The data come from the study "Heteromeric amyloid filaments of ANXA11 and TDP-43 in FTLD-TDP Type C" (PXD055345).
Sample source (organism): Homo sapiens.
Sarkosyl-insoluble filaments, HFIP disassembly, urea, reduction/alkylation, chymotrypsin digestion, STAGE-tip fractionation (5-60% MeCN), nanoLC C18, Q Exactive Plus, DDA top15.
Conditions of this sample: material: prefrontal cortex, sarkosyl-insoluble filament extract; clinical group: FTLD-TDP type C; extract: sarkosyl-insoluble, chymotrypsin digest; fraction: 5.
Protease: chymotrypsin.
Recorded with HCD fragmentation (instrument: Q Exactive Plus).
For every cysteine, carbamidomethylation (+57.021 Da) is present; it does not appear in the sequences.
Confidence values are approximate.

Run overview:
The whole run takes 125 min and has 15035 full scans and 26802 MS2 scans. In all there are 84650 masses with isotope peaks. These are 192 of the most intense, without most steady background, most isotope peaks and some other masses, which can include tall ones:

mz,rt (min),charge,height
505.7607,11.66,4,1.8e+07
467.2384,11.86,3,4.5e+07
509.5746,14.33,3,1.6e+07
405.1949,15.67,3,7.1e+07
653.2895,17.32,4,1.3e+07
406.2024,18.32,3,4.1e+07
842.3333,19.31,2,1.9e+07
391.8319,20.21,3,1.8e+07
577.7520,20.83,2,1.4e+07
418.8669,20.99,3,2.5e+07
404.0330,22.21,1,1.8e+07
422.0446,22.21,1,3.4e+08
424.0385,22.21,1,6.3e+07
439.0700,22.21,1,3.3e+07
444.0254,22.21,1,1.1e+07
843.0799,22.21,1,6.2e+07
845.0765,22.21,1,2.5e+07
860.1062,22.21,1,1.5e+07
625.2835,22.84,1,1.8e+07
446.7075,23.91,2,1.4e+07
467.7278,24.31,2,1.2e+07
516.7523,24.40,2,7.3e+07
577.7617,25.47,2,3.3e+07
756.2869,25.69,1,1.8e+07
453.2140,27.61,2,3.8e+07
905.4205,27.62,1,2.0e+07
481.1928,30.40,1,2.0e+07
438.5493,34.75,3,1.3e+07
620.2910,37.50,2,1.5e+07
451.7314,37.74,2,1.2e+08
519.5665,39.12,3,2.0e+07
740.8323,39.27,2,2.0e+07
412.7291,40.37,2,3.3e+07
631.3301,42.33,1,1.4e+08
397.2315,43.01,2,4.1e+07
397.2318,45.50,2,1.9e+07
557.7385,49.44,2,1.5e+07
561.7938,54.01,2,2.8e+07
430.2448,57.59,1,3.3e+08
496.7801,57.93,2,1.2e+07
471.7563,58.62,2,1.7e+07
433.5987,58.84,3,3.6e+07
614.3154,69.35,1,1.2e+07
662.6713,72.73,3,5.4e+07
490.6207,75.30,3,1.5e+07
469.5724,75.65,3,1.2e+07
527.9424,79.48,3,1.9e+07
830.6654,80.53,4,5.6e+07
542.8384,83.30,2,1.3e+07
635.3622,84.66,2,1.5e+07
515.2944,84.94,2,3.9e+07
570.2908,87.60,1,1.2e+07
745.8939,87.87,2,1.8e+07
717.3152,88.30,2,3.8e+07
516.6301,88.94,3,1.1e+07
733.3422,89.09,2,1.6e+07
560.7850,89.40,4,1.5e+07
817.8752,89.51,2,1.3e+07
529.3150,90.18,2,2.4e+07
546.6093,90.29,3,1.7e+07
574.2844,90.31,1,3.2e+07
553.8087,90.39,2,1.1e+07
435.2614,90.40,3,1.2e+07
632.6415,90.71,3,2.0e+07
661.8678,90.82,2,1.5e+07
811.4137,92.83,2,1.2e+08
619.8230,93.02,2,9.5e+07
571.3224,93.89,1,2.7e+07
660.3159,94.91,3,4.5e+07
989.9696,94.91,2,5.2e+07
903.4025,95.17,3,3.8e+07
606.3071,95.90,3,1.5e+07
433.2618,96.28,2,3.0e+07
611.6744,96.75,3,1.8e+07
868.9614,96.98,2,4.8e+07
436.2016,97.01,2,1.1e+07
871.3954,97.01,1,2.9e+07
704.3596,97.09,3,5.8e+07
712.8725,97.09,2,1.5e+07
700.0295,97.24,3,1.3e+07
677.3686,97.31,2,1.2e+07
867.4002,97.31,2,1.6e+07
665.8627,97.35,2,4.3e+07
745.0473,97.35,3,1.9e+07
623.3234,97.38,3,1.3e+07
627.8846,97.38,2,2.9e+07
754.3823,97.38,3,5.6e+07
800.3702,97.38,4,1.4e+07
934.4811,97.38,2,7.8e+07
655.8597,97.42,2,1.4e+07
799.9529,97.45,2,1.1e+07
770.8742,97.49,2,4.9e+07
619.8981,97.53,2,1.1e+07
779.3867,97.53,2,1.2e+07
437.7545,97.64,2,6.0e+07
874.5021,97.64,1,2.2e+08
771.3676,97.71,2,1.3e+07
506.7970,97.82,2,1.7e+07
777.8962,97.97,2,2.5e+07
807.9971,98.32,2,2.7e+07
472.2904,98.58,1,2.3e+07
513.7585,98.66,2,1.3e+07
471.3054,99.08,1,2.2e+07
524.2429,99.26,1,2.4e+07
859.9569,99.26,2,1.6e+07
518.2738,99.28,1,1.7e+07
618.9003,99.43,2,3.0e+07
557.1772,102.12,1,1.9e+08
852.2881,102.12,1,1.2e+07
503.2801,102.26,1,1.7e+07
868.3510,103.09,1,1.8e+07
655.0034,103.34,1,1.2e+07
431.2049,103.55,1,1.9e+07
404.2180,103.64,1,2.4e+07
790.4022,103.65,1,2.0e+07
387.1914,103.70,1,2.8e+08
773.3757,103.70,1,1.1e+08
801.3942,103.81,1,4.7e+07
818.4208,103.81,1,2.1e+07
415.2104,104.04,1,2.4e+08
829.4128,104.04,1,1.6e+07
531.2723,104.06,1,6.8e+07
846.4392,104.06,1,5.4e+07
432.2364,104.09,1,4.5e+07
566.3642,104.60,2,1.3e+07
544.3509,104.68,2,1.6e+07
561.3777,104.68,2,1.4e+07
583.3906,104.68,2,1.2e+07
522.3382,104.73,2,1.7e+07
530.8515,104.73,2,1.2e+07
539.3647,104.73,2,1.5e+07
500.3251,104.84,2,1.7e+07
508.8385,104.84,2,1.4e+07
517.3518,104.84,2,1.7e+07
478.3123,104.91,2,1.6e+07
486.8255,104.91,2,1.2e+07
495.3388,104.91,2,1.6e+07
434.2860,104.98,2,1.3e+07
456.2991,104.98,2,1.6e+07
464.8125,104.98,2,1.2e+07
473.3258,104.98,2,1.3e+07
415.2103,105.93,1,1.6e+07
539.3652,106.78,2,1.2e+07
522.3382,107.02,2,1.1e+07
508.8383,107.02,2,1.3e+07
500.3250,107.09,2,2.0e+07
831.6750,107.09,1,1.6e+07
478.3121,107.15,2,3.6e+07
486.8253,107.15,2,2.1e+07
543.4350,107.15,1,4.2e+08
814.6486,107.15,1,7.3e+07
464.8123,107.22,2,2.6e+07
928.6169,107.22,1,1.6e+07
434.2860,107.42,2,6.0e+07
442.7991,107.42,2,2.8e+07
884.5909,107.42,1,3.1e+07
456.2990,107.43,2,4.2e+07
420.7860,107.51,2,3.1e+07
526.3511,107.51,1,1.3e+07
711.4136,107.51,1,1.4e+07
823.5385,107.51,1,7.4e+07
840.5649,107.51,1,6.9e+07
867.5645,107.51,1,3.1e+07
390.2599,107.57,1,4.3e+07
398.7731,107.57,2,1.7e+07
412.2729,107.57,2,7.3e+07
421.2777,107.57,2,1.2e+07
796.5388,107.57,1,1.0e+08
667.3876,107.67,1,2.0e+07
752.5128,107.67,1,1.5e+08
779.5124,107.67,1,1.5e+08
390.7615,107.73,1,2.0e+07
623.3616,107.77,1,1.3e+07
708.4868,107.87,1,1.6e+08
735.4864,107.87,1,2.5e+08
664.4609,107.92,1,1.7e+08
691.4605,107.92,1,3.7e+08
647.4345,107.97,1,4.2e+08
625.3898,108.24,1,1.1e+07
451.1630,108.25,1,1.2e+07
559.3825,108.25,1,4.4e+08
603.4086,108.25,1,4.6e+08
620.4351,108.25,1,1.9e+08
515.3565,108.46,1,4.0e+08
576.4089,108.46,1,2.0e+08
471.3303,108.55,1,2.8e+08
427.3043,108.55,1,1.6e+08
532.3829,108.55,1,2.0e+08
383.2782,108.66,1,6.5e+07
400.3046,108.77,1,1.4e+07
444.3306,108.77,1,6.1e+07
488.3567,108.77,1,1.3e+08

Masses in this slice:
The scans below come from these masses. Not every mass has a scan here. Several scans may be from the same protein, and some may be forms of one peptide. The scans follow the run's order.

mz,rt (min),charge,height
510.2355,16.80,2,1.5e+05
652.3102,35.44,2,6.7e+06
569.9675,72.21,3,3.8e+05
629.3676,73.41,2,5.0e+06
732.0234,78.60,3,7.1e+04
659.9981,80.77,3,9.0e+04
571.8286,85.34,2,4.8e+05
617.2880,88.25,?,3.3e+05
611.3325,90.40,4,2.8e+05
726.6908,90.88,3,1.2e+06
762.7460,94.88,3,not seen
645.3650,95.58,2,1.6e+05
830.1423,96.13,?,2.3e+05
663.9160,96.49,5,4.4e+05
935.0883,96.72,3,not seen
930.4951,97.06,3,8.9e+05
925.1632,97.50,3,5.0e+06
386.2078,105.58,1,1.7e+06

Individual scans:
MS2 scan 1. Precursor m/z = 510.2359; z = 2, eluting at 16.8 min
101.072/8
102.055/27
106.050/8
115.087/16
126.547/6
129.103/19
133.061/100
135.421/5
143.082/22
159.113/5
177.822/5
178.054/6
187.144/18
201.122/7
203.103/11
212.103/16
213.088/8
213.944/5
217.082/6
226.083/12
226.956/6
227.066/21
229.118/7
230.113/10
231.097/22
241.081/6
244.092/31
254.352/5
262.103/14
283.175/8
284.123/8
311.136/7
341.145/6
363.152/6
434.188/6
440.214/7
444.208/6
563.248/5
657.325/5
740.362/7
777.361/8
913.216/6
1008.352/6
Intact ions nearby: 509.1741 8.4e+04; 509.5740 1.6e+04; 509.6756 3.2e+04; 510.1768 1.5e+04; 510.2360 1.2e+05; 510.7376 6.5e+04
Candidates:
1. AASVEQATEN, 99%
From: Catenin alpha-1 (CTNNA1, P35221)
Assignments: 133.061 y_1 +N, 262.103 y_2 +E, 363.152 y_3 +T, 434.188 y_4 +A, 143.082 b_2 +AA, 230.113 b_3 +S, 657.325 b_7, 244.092 y_2-H2O, 212.103 b_3-H2O, 440.214 b_5-H2O, 740.362 b_8-H2O, 115.087 a_2, 201.122 VE-CO internal, 203.103 TE-CO internal, 213.088 TE-H2O internal, 229.118 VE internal, 231.097 TE internal, 444.208 SVEQ internal, 101.072 Imm-Q, 102.055 Imm-E

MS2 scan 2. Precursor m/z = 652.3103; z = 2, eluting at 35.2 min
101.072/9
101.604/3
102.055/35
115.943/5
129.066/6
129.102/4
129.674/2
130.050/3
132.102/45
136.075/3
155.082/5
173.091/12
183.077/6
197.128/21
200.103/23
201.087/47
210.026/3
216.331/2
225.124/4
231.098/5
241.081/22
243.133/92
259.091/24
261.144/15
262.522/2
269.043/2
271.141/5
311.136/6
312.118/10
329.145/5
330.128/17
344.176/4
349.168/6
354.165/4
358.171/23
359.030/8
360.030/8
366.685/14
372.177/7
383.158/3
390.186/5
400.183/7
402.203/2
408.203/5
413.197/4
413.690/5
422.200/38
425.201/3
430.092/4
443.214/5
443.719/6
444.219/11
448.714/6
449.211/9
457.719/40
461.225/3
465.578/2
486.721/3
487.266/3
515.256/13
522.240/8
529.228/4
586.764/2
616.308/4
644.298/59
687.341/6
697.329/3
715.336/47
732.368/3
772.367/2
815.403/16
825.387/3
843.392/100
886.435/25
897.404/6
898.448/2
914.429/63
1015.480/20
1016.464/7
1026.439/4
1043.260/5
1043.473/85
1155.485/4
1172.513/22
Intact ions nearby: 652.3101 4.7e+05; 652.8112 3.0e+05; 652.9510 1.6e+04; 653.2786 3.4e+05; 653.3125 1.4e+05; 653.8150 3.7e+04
Candidates:
1. SRAEAEAQAEEL, 99%
From: Pyruvate carboxylase, mitochondrial (PC, P11498)
Assignments: 132.102 y_1 +L, 261.144 y_2 +E, 390.186 y_3 +E, 461.225 y_4 +A, 444.219 b_4, 515.256 b_5 +A, 644.298 b_6 +E, 715.336 b_7 +A, 358.171 b_7++, 843.392 b_8 +Q, 422.200 b_8++, 914.429 b_9 +A, 457.719 b_9++, 1043.473 b_10 +E, 522.240 b_10++, 1172.513 b_11 +E, 586.764 b_11++, 243.133 y_2-H2O, 372.177 y_3-H2O, 443.214 y_4-H2O, 697.329 b_7-H2O, 349.168 b_7-H2O++, 825.387 b_8-H2O, 413.197 b_8-H2O++, 413.690 b_8-NH3++, 897.404 b_9-NH3, 448.714 b_9-H2O++, 1026.439 b_10-NH3, 1155.485 b_11-NH3, 616.308 a_6, 687.341 a_7, 815.403 a_8, 886.435 a_9, 1015.480 a_10, 173.091 AE-CO internal, 183.077 AE-H2O internal, 200.103 AQ internal, 201.087 AE internal, 231.098 EE-CO internal, 241.081 EE-H2O internal, 259.091 EE internal, 271.141 AQA internal, 311.136 EAQ-H2O internal, 312.118 EAE-H2O internal, 329.145 EAQ internal, 330.128 EAE internal, 400.183 AEAQ internal, 101.072 Imm-Q, 102.055 Imm-E

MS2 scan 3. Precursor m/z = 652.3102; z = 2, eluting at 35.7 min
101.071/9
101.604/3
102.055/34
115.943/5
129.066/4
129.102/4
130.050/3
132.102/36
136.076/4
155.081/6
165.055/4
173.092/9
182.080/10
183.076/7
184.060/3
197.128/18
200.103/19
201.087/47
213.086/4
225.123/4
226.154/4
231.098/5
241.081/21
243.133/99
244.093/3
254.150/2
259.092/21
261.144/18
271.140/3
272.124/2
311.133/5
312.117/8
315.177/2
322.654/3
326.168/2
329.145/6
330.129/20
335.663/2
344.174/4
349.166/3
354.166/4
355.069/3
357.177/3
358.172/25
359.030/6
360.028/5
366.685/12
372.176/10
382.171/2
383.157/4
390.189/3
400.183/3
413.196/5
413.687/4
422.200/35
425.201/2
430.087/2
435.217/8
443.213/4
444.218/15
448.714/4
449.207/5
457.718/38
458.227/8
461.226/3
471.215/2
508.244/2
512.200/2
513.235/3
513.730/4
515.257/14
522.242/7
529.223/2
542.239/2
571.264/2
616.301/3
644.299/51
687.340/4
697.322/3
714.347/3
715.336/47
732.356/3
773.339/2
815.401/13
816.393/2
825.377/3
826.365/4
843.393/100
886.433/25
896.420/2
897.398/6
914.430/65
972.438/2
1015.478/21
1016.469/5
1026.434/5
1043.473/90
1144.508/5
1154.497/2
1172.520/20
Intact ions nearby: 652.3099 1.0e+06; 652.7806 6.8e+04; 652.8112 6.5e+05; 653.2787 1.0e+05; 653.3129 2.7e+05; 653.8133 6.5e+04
The same precursor as scan 2. Shared peaks include that scan's b_9++, b_10, b_10++, b_11, y_1, y_2, y_3 and y_4.
Candidates:
1. SRAEAEAQAEEL, 99%
From: Pyruvate carboxylase, mitochondrial (PC, P11498)
Assignments: 132.102 y_1 +L, 261.144 y_2 +E, 390.189 y_3 +E, 461.226 y_4 +A, 315.177 b_3 +SRA, 444.218 b_4 +E, 515.257 b_5 +A, 644.299 b_6 +E, 322.654 b_6++, 715.336 b_7 +A, 358.172 b_7++, 843.393 b_8 +Q, 422.200 b_8++, 914.430 b_9 +A, 457.718 b_9++, 1043.473 b_10 +E, 522.242 b_10++, 1172.520 b_11 +E, 243.133 y_2-H2O, 372.176 y_3-H2O, 443.213 y_4-H2O, 697.322 b_7-H2O, 349.166 b_7-H2O++, 825.377 b_8-H2O, 826.365 b_8-NH3, 413.196 b_8-H2O++, 413.687 b_8-NH3++, 896.420 b_9-H2O, 897.398 b_9-NH3, 448.714 b_9-H2O++, 449.207 b_9-NH3++, 513.235 b_10-H2O++, 513.730 b_10-NH3++, 1154.497 b_11-H2O, 616.301 a_6, 687.340 a_7, 815.401 a_8, 886.433 a_9, 1015.478 a_10, 173.092 AE-CO internal, 183.076 AE-H2O internal, 200.103 AQ internal, 201.087 AE internal, 231.098 EE-CO internal, 241.081 EE-H2O internal, 259.092 EE internal, 271.140 AQA internal, 272.124 AEA internal, 311.133 EAQ-H2O internal, 312.117 EAE-H2O internal, 329.145 EAQ internal, 330.129 EAE internal, 400.183 AEAQ internal, 101.071 Imm-Q, 102.055 Imm-E

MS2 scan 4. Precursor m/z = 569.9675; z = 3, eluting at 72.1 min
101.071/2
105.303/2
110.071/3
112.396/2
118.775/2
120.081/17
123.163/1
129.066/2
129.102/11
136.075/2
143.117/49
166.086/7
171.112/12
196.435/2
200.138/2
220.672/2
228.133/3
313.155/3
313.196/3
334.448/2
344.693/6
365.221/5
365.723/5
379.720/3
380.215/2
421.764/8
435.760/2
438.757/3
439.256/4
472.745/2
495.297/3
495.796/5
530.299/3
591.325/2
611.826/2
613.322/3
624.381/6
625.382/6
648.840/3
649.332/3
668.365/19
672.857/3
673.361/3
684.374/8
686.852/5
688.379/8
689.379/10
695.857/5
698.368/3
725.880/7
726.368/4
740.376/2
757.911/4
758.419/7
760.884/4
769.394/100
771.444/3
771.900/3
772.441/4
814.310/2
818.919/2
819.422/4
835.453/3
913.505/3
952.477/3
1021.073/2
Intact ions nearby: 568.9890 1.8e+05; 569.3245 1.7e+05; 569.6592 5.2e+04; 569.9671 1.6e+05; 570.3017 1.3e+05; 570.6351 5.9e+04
Candidates:
1. AVSDLNRAGQRQVFF, 99%
From: Pyruvate carboxylase, mitochondrial (PC, P11498)
Assignments: 166.086 y_1 +F, 313.155 y_2 +F, 611.826 y_10++, 668.365 y_11++ +L, 725.880 y_12++ +D, 769.394 y_13++ +S, 818.919 y_14++ +V, 171.112 b_2 +AV, 648.840 b_12++, 698.368 b_13++ +V, 771.900 b_14++ +F, 760.884 y_13-NH3++, 143.117 a_2, 129.066 AG internal, 200.138 LN-CO internal, 228.133 LN internal, 101.071 Imm-Q, 120.081 Imm-F, 819.422 y_14++ M+1

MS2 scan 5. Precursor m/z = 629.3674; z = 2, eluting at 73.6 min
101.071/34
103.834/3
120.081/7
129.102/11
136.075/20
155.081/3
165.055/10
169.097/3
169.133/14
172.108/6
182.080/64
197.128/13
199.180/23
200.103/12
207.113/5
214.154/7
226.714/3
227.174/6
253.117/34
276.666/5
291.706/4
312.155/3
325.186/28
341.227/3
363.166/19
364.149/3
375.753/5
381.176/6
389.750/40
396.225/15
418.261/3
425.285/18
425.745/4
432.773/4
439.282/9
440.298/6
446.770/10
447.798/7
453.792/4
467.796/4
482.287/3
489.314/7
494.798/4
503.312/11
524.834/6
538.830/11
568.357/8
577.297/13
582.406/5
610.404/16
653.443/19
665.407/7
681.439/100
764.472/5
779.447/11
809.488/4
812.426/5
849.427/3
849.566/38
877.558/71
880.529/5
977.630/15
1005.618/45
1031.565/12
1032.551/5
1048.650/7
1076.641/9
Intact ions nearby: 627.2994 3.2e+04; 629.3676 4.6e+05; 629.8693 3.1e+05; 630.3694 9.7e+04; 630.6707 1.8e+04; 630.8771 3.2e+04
Candidates:
1. LIGRGLAPVQAY, 99%
From: Pyruvate carboxylase, mitochondrial (PC, P11498)
Assignments: 182.080 y_1 +Y, 253.117 y_2 +A, 381.176 y_3 +Q, 577.297 y_5 +PV, 1031.565 y_10, 227.174 b_2 +LI, 440.298 b_4 +GR, 610.404 b_6 +GL, 681.439 b_7 +A, 341.227 b_7++, 389.750 b_8++ +P, 877.558 b_9 +V, 439.282 b_9++, 1005.618 b_10 +Q, 503.312 b_10++, 538.830 b_11++ +A, 363.166 y_3-H2O, 364.149 y_3-NH3, 494.798 b_10-NH3++, 199.180 a_2, 582.406 a_6, 653.443 a_7, 849.566 a_9, 169.097 AP internal, 169.133 PV-CO internal, 172.108 QA-CO internal, 197.128 PV internal, 200.103 QA internal, 325.186 PVQ internal, 396.225 APVQ internal, 101.071 Imm-Q, 136.075 Imm-Y

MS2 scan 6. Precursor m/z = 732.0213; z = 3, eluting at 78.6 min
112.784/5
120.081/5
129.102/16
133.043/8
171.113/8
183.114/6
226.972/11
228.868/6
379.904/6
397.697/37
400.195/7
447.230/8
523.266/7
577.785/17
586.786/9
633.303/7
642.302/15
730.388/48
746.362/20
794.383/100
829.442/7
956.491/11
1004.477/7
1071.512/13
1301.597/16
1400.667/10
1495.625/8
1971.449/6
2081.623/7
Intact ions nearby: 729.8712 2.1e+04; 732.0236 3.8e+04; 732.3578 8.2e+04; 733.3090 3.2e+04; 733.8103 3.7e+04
Candidates:
1. VACTRGTPLDTEVPM[Oxidation]ERVF, 90%
From: Pyruvate carboxylase, mitochondrial (PC, P11498)
Assignments: 794.383 y_6, 397.697 y_6++, 447.230 y_7++ +V, 171.113 b_2 +VA, 746.362 b_7, 956.491 b_9 +PL, 1071.512 b_10 +D, 586.786 b_11++ +T, 1301.597 b_12 +E, 1400.667 b_13 +V, 730.388 y_6-CH4SO, 1004.477 y_8-H2O, 577.785 b_11-H2O++, 642.302 b_12-H2O++, 120.081 Imm-F, 133.043 Imm-C(cam)

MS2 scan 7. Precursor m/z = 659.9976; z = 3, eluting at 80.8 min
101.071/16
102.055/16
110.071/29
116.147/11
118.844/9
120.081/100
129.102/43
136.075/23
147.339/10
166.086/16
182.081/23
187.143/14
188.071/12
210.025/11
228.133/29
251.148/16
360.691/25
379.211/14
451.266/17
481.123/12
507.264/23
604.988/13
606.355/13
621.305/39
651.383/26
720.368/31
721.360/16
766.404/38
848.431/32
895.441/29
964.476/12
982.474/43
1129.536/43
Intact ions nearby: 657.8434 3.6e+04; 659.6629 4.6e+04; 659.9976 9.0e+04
Candidates:
1. HLQQNVQFSEDTVRLY picked at isotope +1, 99%
From: Serine/threonine-protein kinase 32C (STK32C, Q86UX6)
Assignments: 182.081 y_1 +Y, 451.266 y_3 +RL, 651.383 y_5 +TV, 766.404 y_6 +D, 895.441 y_7 +E, 982.474 y_8 +S, 1129.536 y_9 +F, 251.148 b_2 +HL, 379.211 b_3 +Q, 507.264 b_4 +Q, 621.305 b_5 +N, 720.368 b_6 +V, 360.691 b_6++, 848.431 b_7 +Q, 964.476 y_8-H2O, 228.133 VQ internal, 101.071 Imm-Q, 102.055 Imm-E, 110.071 Imm-H, 120.081 Imm-F, 136.075 Imm-Y

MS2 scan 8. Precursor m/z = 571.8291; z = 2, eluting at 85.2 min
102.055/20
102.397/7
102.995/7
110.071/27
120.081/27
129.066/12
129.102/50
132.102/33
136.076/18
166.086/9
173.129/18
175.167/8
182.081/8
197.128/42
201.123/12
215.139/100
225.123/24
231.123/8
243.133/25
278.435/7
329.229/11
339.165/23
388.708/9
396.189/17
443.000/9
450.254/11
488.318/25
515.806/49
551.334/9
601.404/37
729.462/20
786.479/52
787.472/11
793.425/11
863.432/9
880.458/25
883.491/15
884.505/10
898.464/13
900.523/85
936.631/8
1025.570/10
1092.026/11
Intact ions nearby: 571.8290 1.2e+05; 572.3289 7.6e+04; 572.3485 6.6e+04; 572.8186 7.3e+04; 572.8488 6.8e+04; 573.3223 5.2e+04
Candidates:
1. ELNGQLRSIL, 99%
From: Pyruvate carboxylase, mitochondrial (PC, P11498)
Assignments: 132.102 y_1 +L, 488.318 y_4 +RSI, 601.404 y_5 +L, 729.462 y_6 +Q, 786.479 y_7 +G, 900.523 y_8 +N, 243.133 b_2 +EL, 898.464 b_8, 883.491 y_8-NH3, 225.123 b_2-H2O, 339.165 b_3-H2O, 396.189 b_4-H2O, 793.425 b_7-H2O, 880.458 b_8-H2O, 102.055 a_1, 215.139 a_2, 173.129 SI-CO internal, 201.123 SI internal

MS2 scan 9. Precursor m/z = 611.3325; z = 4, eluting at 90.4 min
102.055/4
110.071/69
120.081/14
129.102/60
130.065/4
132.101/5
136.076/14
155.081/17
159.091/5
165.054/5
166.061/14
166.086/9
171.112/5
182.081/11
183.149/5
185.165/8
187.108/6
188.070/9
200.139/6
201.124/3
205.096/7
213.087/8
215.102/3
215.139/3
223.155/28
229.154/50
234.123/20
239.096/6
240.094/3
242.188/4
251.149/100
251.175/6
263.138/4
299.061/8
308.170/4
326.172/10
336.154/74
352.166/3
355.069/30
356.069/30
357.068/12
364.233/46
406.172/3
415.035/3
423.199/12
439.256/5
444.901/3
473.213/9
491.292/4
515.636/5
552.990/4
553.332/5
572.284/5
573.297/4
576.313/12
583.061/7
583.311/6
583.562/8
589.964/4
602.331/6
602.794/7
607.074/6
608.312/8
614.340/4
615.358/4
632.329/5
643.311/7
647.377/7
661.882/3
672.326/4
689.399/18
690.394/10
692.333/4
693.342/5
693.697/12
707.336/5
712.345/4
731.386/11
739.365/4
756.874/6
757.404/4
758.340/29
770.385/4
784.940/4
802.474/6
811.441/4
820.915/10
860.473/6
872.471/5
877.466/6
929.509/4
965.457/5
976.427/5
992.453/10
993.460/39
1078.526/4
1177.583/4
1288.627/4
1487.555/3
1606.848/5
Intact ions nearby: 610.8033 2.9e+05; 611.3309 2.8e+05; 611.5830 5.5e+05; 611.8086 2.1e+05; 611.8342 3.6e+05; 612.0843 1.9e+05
Candidates:
1. LHIPDIIKVAKENNVDAVHPGY, 99%
From: Pyruvate carboxylase, mitochondrial (PC, P11498)
Assignments: 182.081 y_1 +Y, 336.154 y_3 +PG, 473.213 y_4 +H, 572.284 y_5 +V, 643.311 y_6 +A, 758.340 y_7 +D, 707.336 y_13++, 756.874 y_14++ +V, 820.915 y_15++ +K, 877.466 y_16++ +I, 693.697 y_19+++ +PDI, 731.386 y_20+++ +I, 583.061 y_21++++ +H, 251.149 b_2 +LH, 364.233 b_3 +I, 576.313 b_5 +PD, 689.399 b_6 +I, 802.474 b_7 +I, 491.292 b_13+++, 784.940 b_14-NH3++, 223.155 a_2, 607.074 precursor-NH3++++, 155.081 PG internal, 171.112 VA internal, 187.108 VD-CO internal, 200.139 AK internal, 213.087 PD internal, 215.102 VD internal, 242.188 IK internal, 308.170 AVH internal, 326.172 IPD internal, 423.199 DAVH internal, 439.256 IPDI internal, 102.055 Imm-E, 110.071 Imm-H, 136.076 Imm-Y, 583.311 y_21++++ M+1, 583.562 y_21++++ M+2

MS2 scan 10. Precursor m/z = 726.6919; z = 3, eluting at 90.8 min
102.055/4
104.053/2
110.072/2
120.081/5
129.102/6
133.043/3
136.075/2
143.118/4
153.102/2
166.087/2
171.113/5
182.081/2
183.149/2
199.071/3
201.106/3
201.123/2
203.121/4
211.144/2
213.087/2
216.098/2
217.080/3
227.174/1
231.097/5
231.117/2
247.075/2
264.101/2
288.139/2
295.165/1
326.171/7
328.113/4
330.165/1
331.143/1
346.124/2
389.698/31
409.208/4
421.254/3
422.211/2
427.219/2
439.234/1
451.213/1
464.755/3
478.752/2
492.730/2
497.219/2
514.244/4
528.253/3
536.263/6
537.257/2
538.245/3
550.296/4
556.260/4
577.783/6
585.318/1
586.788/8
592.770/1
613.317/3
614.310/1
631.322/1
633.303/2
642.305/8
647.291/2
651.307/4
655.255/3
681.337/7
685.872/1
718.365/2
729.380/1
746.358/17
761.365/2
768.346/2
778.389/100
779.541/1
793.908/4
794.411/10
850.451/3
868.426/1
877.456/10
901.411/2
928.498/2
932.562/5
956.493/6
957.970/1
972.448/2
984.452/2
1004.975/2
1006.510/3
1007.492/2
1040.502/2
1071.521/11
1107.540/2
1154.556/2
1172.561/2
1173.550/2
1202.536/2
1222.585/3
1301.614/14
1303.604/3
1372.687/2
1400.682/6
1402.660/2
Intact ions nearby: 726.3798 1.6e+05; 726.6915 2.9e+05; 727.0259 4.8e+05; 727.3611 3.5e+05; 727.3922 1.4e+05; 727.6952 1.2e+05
Compared with scan 6, this peptide measures about 15.99 Da lighter. The peaks in common include that scan's b_2, b_7, b_9, b_10, b_11++, b_12 and b_13. Shifted by that mass, divided by the ion's charge: that scan's y_6 to 778.389, y_6++ to 389.698, y_7++ to 439.234.
Candidates:
1. VACTRGTPLDTEVPMERVF, 99%
From: Pyruvate carboxylase, mitochondrial (PC, P11498)
Assignments: 166.087 y_1 +F, 421.254 y_3 +RV, 550.296 y_4 +E, 681.337 y_5 +M, 778.389 y_6 +P, 389.698 y_6++, 877.456 y_7 +V, 439.234 y_7++, 1006.510 y_8 +E, 1107.540 y_9 +T, 1222.585 y_10 +D, 171.113 b_2 +VA, 331.143 b_3 +C, 746.358 b_7, 422.211 b_8++ +P, 956.493 b_9 +L, 478.752 b_9++, 1071.521 b_10 +D, 536.263 b_10++, 1172.561 b_11 +T, 586.788 b_11++, 1301.614 b_12 +E, 651.307 b_12++, 1400.682 b_13 +V, 761.365 y_6-NH3, 153.102 b_2-H2O, 1154.556 b_11-H2O, 577.783 b_11-H2O++, 642.305 b_12-H2O++, 143.118 a_2, 718.365 a_7, 928.498 a_9, 1372.687 a_13, 183.149 PL-CO internal, 199.071 DT-H2O internal, 211.144 PL internal, 213.087 TE-H2O internal, 217.080 DT internal, 231.097 TE internal, 326.171 PLD internal, 328.113 DTE-H2O internal, 330.165 LDT internal, 346.124 DTE internal, 427.219 TPLD internal, 514.244 PMER internal, 556.260 PLDTE internal, 102.055 Imm-E, 104.053 Imm-M, 120.081 Imm-F, 133.043 Imm-C(cam)

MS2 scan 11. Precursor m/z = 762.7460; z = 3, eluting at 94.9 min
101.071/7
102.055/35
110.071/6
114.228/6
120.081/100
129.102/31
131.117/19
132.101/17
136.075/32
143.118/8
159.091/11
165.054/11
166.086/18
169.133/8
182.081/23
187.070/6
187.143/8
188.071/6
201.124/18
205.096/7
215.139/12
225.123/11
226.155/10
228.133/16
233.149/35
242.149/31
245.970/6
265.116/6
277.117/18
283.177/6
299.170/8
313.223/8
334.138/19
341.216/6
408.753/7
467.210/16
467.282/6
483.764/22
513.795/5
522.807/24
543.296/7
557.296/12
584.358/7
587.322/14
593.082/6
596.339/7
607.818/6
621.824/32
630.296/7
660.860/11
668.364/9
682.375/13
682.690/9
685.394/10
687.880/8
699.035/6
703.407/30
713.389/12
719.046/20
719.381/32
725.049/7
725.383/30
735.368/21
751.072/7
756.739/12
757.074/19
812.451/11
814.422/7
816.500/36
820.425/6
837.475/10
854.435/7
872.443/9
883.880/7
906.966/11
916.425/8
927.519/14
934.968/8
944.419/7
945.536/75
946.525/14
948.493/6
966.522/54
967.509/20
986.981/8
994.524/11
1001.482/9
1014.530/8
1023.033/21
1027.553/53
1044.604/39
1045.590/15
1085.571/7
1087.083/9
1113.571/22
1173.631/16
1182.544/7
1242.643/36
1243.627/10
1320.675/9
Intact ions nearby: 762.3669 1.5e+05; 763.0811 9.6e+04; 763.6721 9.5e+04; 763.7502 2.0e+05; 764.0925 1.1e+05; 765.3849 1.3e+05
Candidates:
1. LQGPKIAEEFEVELERGKTL, 99%
From: Pyruvate carboxylase, mitochondrial (PC, P11498)
Assignments: 132.101 y_1 +L, 233.149 y_2 +T, 703.407 y_6, 816.500 y_7 +L, 408.753 y_7++, 945.536 y_8 +E, 1044.604 y_9 +V, 522.807 y_9++, 1173.631 y_10 +E, 587.322 y_10++, 660.860 y_11++ +F, 725.383 y_12++ +E, 994.524 y_17++, 1023.033 y_18++ +G, 1087.083 y_19++ +Q, 725.049 y_19+++, 242.149 b_2 +LQ, 299.170 b_3 +G, 837.475 b_8, 966.522 b_9 +E, 483.764 b_9++, 557.296 b_10++ +F, 1242.643 b_11 +E, 621.824 b_11++, 1027.553 b_18++, 215.139 y_2-H2O, 201.124 y_4-NH3++, 685.394 y_6-H2O, 927.519 y_8-H2O, 513.795 y_9-H2O++, 1014.530 y_18-NH3++, 225.123 b_2-NH3, 756.739 precursor-H2O+++, 757.074 precursor-NH3+++, 226.155 PK internal, 277.117 EF internal, 283.177 GPK internal, 313.223 KIA internal, 668.364 PKIAEE internal, 101.071 Imm-Q, 102.055 Imm-E, 120.081 Imm-F

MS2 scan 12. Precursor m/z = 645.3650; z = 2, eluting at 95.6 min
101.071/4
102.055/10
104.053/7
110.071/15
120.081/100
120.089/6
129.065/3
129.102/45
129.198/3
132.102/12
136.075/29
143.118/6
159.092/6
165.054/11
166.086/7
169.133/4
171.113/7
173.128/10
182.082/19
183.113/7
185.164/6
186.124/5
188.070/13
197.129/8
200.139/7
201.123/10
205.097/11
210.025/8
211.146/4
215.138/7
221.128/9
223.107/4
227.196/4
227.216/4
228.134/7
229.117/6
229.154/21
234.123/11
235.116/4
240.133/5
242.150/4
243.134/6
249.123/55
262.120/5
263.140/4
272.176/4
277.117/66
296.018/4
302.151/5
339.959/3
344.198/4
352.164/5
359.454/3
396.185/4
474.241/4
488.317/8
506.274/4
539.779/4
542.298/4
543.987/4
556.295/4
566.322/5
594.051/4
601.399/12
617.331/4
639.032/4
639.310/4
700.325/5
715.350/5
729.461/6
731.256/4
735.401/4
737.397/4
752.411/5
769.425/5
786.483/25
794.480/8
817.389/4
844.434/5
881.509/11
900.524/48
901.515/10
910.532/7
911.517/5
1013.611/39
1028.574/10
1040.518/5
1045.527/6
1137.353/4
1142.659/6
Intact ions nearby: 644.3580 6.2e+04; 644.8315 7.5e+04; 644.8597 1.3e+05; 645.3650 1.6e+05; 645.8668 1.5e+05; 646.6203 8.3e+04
Compared with scan 8, this peptide measures about 147.07 Da heavier. The peaks in common include that scan's y_1, y_4, y_5, y_6, y_7 and y_8. Moved by the same mass: scan 8's b_8 to 1045.527 (b_9 here).
Candidates:
1. FELNGQLRSIL, 99%
From: Pyruvate carboxylase, mitochondrial (PC, P11498)
Assignments: 132.102 y_1 +L, 488.317 y_4 +RSI, 601.399 y_5 +L, 729.461 y_6 +Q, 786.483 y_7 +G, 900.524 y_8 +N, 1013.611 y_9 +L, 1142.659 y_10 +E, 277.117 b_2 +FE, 1045.527 b_9, 249.123 a_2, 173.128 SI-CO internal, 183.113 SI-H2O internal, 200.139 LN-CO internal, 201.123 SI internal, 215.138 EL-CO internal, 228.134 LN internal, 242.150 QL internal, 243.134 EL internal, 101.071 Imm-Q, 102.055 Imm-E, 120.081 Imm-F

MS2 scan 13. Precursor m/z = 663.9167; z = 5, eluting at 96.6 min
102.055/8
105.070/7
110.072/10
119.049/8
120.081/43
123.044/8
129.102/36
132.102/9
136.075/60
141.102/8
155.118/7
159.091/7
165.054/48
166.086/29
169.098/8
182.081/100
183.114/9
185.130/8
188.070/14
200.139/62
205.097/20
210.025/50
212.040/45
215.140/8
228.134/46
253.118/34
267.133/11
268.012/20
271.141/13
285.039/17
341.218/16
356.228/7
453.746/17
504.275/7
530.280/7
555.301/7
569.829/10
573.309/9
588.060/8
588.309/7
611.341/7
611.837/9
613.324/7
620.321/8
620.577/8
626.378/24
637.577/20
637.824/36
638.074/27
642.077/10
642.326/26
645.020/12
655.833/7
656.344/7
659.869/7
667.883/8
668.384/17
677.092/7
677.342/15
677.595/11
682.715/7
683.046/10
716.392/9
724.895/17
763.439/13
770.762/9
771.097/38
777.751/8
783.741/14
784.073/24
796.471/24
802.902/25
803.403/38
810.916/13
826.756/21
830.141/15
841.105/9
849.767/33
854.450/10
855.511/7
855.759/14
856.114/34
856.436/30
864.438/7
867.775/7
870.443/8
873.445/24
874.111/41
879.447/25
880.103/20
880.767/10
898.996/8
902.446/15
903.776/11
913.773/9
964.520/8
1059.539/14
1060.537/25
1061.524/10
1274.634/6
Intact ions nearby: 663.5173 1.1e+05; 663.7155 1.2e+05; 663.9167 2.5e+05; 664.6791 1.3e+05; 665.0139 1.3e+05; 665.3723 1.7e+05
Candidates: not identified

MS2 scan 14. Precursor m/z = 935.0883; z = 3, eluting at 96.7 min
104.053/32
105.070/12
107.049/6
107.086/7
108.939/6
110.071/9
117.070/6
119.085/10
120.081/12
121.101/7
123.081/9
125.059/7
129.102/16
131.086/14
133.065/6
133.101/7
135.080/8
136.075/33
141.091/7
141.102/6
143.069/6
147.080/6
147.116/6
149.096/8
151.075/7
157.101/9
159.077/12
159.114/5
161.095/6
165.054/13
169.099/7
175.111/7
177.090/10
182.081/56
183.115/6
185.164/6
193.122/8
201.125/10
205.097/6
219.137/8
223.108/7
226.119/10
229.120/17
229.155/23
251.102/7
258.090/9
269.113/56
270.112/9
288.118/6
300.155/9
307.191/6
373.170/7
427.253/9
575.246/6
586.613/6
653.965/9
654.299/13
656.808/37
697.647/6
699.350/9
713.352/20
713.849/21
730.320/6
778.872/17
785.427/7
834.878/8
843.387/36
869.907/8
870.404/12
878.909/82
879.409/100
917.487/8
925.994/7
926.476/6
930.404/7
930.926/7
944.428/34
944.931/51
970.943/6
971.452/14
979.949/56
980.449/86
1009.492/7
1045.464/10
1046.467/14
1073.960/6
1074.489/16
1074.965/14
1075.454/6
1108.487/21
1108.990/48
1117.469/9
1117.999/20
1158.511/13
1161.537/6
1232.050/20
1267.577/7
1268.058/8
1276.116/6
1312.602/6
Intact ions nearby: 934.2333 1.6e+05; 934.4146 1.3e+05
Candidates:
1. EELVRASSHSTDLMEAMAMGSVEASY picked at isotope +2, 90%
From: Isoform M1 of Pyruvate kinase PKM (PKM, P14618-2)
Assignments: 182.081 y_1 +Y, 269.113 y_2 +S, 785.427 b_7, 1009.492 b_9 +SH, 1312.602 b_12 +STD, 656.808 b_12++, 713.352 b_13++ +L, 778.872 b_14++ +M, 843.387 b_15++ +E, 878.909 b_16++ +A, 944.428 b_17++ +M, 979.949 b_18++ +A, 1045.464 b_19++ +M, 251.102 y_2-H2O, 834.878 b_15-NH3++, 869.907 b_16-H2O++, 870.404 b_16-NH3++, 970.943 b_18-H2O++, 971.452 b_18-NH3++, 1108.487 b_21-H2O++, 1108.990 b_21-NH3++, 1158.511 b_22-NH3++, 159.077 AS internal, 229.120 DL internal, 288.118 EAS internal, 300.155 VEA internal, 373.170 GSVE internal, 104.053 Imm-M, 110.071 Imm-H, 136.075 Imm-Y, 713.849 b_13++ M+1, 879.409 b_16++ M+1, 944.931 b_17++ M+1, 980.449 b_18++ M+1

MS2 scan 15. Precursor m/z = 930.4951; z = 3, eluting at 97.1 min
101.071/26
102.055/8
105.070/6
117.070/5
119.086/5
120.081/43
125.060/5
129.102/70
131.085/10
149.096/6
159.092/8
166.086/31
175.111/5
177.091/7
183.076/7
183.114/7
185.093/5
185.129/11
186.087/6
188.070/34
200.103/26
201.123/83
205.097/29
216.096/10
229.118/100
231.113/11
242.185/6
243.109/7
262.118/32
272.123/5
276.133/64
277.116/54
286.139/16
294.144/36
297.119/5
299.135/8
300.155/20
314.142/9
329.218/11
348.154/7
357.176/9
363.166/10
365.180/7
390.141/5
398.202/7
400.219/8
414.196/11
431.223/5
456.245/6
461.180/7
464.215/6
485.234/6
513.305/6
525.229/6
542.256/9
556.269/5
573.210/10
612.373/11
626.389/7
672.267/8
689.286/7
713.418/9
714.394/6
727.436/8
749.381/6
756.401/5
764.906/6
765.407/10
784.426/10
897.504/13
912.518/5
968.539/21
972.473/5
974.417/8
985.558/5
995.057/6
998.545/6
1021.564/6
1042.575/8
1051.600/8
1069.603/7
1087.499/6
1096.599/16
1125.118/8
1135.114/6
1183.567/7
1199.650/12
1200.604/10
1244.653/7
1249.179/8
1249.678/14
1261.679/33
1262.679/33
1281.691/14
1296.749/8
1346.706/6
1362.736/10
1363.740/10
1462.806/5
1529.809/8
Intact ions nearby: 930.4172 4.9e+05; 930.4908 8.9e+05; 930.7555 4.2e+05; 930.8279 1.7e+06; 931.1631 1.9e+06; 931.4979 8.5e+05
Candidates:
1. VEANQM[Oxidation]LGDLIKVTPSSKIVGDLAQF, 99%
From: Pyruvate carboxylase, mitochondrial (PC, P11498)
Assignments: 166.086 y_1 +F, 294.144 y_2 +Q, 365.180 y_3 +A, 749.381 y_7, 1261.679 y_12, 1362.736 y_13 +T, 229.118 b_2 +VE, 300.155 b_3 +A, 414.196 b_4 +N, 542.256 b_5 +Q, 689.286 b_6 +M[Oxidation], 974.417 b_9 +LGD, 1087.499 b_10 +L, 1200.604 b_11 +I, 764.906 b_14++ +KVT, 276.133 y_2-H2O, 277.116 y_2-NH3, 348.154 y_3-NH3, 1244.653 y_12-NH3, 985.558 y_19-H2O++, 1042.575 y_20-NH3++, 525.229 b_5-NH3, 672.267 b_6-NH3, 1183.567 b_11-NH3, 756.401 b_14-NH3++, 201.123 a_2, 272.123 PSS internal, 286.139 LGD internal, 329.218 KVT internal, 357.176 GDLA internal, 390.141 NQM[Oxidation] internal, 400.219 PSSK internal, 461.180 ANQM[Oxidation] internal, 513.305 PSSKI internal, 612.373 PSSKIV internal, 101.071 Imm-Q, 102.055 Imm-E, 120.081 Imm-F, 765.407 b_14++ M+1, 1262.679 y_12 M+1, 1363.740 y_13 M+1

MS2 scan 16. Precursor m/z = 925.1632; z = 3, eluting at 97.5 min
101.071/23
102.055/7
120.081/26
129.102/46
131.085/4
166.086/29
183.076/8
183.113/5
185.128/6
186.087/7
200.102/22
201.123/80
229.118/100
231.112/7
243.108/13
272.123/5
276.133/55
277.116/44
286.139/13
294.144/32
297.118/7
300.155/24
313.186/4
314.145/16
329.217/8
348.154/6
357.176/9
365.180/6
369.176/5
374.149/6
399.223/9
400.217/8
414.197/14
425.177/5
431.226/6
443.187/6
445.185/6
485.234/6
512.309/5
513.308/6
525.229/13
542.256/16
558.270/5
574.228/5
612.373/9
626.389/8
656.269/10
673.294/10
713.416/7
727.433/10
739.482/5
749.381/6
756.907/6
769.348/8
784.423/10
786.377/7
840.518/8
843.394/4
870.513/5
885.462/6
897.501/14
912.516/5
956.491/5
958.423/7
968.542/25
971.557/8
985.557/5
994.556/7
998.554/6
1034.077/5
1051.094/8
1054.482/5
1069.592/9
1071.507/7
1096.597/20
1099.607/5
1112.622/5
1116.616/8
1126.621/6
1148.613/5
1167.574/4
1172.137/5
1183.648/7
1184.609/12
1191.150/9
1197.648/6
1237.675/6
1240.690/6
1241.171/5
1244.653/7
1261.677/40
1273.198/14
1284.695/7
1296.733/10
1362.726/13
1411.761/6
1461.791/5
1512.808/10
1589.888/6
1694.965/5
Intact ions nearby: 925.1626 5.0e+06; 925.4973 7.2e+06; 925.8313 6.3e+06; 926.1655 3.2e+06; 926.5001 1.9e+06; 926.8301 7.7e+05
Against scan 15, the neutral mass is about 16.00 Da lighter. Shared peaks include scan 15's b_4, b_5, y_1, y_2, y_3, y_7, y_12 and y_13. Moved by the same mass, divided by the ion's charge: that scan's b_6 to 673.294, b_9 to 958.423, b_10 to 1071.507, b_14++ to 756.907.
Candidates:
1. VEANQMLGDLIKVTPSSKIVGDLAQF, 99%
From: Pyruvate carboxylase, mitochondrial (PC, P11498)
Assignments: 166.086 y_1 +F, 294.144 y_2 +Q, 365.180 y_3 +A, 749.381 y_7, 1261.677 y_12, 1362.726 y_13 +T, 1461.791 y_14 +V, 1589.888 y_15 +K, 994.556 y_19++, 1051.094 y_20++ +L, 1116.616 y_21++ +M, 1237.675 y_23++ +NQ, 1273.198 y_24++ +A, 229.118 b_2 +VE, 300.155 b_3 +A, 414.197 b_4 +N, 542.256 b_5 +Q, 673.294 b_6 +M, 786.377 b_7 +L, 843.394 b_8 +G, 958.423 b_9 +D, 1071.507 b_10 +L, 1411.761 b_13 +IKV, 1512.808 b_14 +T, 756.907 b_14++, 1148.613 b_22++, 276.133 y_2-H2O, 277.116 y_2-NH3, 348.154 y_3-NH3, 1244.653 y_12-NH3, 985.557 y_19-H2O++, 1172.137 y_22-NH3++, 525.229 b_5-NH3, 656.269 b_6-NH3, 769.348 b_7-NH3, 1054.482 b_10-NH3, 1167.574 b_11-NH3, 201.123 a_2, 185.128 LA internal, 186.087 AN internal, 200.102 AQ internal, 243.108 NQ internal, 272.123 PSS internal, 286.139 LGD internal, 313.186 LAQ internal, 314.145 ANQ internal, 329.217 KVT internal, 357.176 GDLA internal, 374.149 NQM internal, 399.223 LGDL internal, 400.217 PSSK internal, 443.187 EANQ internal, 445.185 ANQM internal, 612.373 PSSKIV internal, 101.071 Imm-Q, 102.055 Imm-E, 120.081 Imm-F

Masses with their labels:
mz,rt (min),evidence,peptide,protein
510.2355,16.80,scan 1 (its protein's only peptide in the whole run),AASVEQATEN,CTNNA1 (rests on one peptide)
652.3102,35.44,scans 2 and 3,SRAEAEAQAEEL,PC
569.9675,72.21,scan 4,AVSDLNRAGQRQVFF,PC
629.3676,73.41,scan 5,LIGRGLAPVQAY,PC
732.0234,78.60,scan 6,VACTRGTPLDTEVPM[Oxidation]ERVF,PC
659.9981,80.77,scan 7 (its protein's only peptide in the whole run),HLQQNVQFSEDTVRLY picked at isotope +1,STK32C (rests on one peptide)
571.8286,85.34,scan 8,ELNGQLRSIL,PC
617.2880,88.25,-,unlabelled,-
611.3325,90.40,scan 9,LHIPDIIKVAKENNVDAVHPGY,PC
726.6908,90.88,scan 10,VACTRGTPLDTEVPMERVF,PC
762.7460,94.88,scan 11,LQGPKIAEEFEVELERGKTL,PC
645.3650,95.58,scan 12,FELNGQLRSIL,PC
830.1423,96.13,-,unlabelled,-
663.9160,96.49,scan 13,unlabelled,-
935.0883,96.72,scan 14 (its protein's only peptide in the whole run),EELVRASSHSTDLMEAMAMGSVEASY picked at isotope +2,PKM (rests on one peptide)
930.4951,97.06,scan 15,VEANQM[Oxidation]LGDLIKVTPSSKIVGDLAQF,PC
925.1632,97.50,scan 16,VEANQMLGDLIKVTPSSKIVGDLAQF,PC
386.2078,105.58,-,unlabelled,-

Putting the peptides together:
- Scans 2, 3, 4, 5, 6, 8, 9, 10, 11, 12, 15 and 16: 9 peptides of Pyruvate carboxylase, mitochondrial (PC, P11498). These scans cover residues 85-118, 814-832, 895-920, 927-938, 1039-1058 and 1064-1088 of its 1178 residues.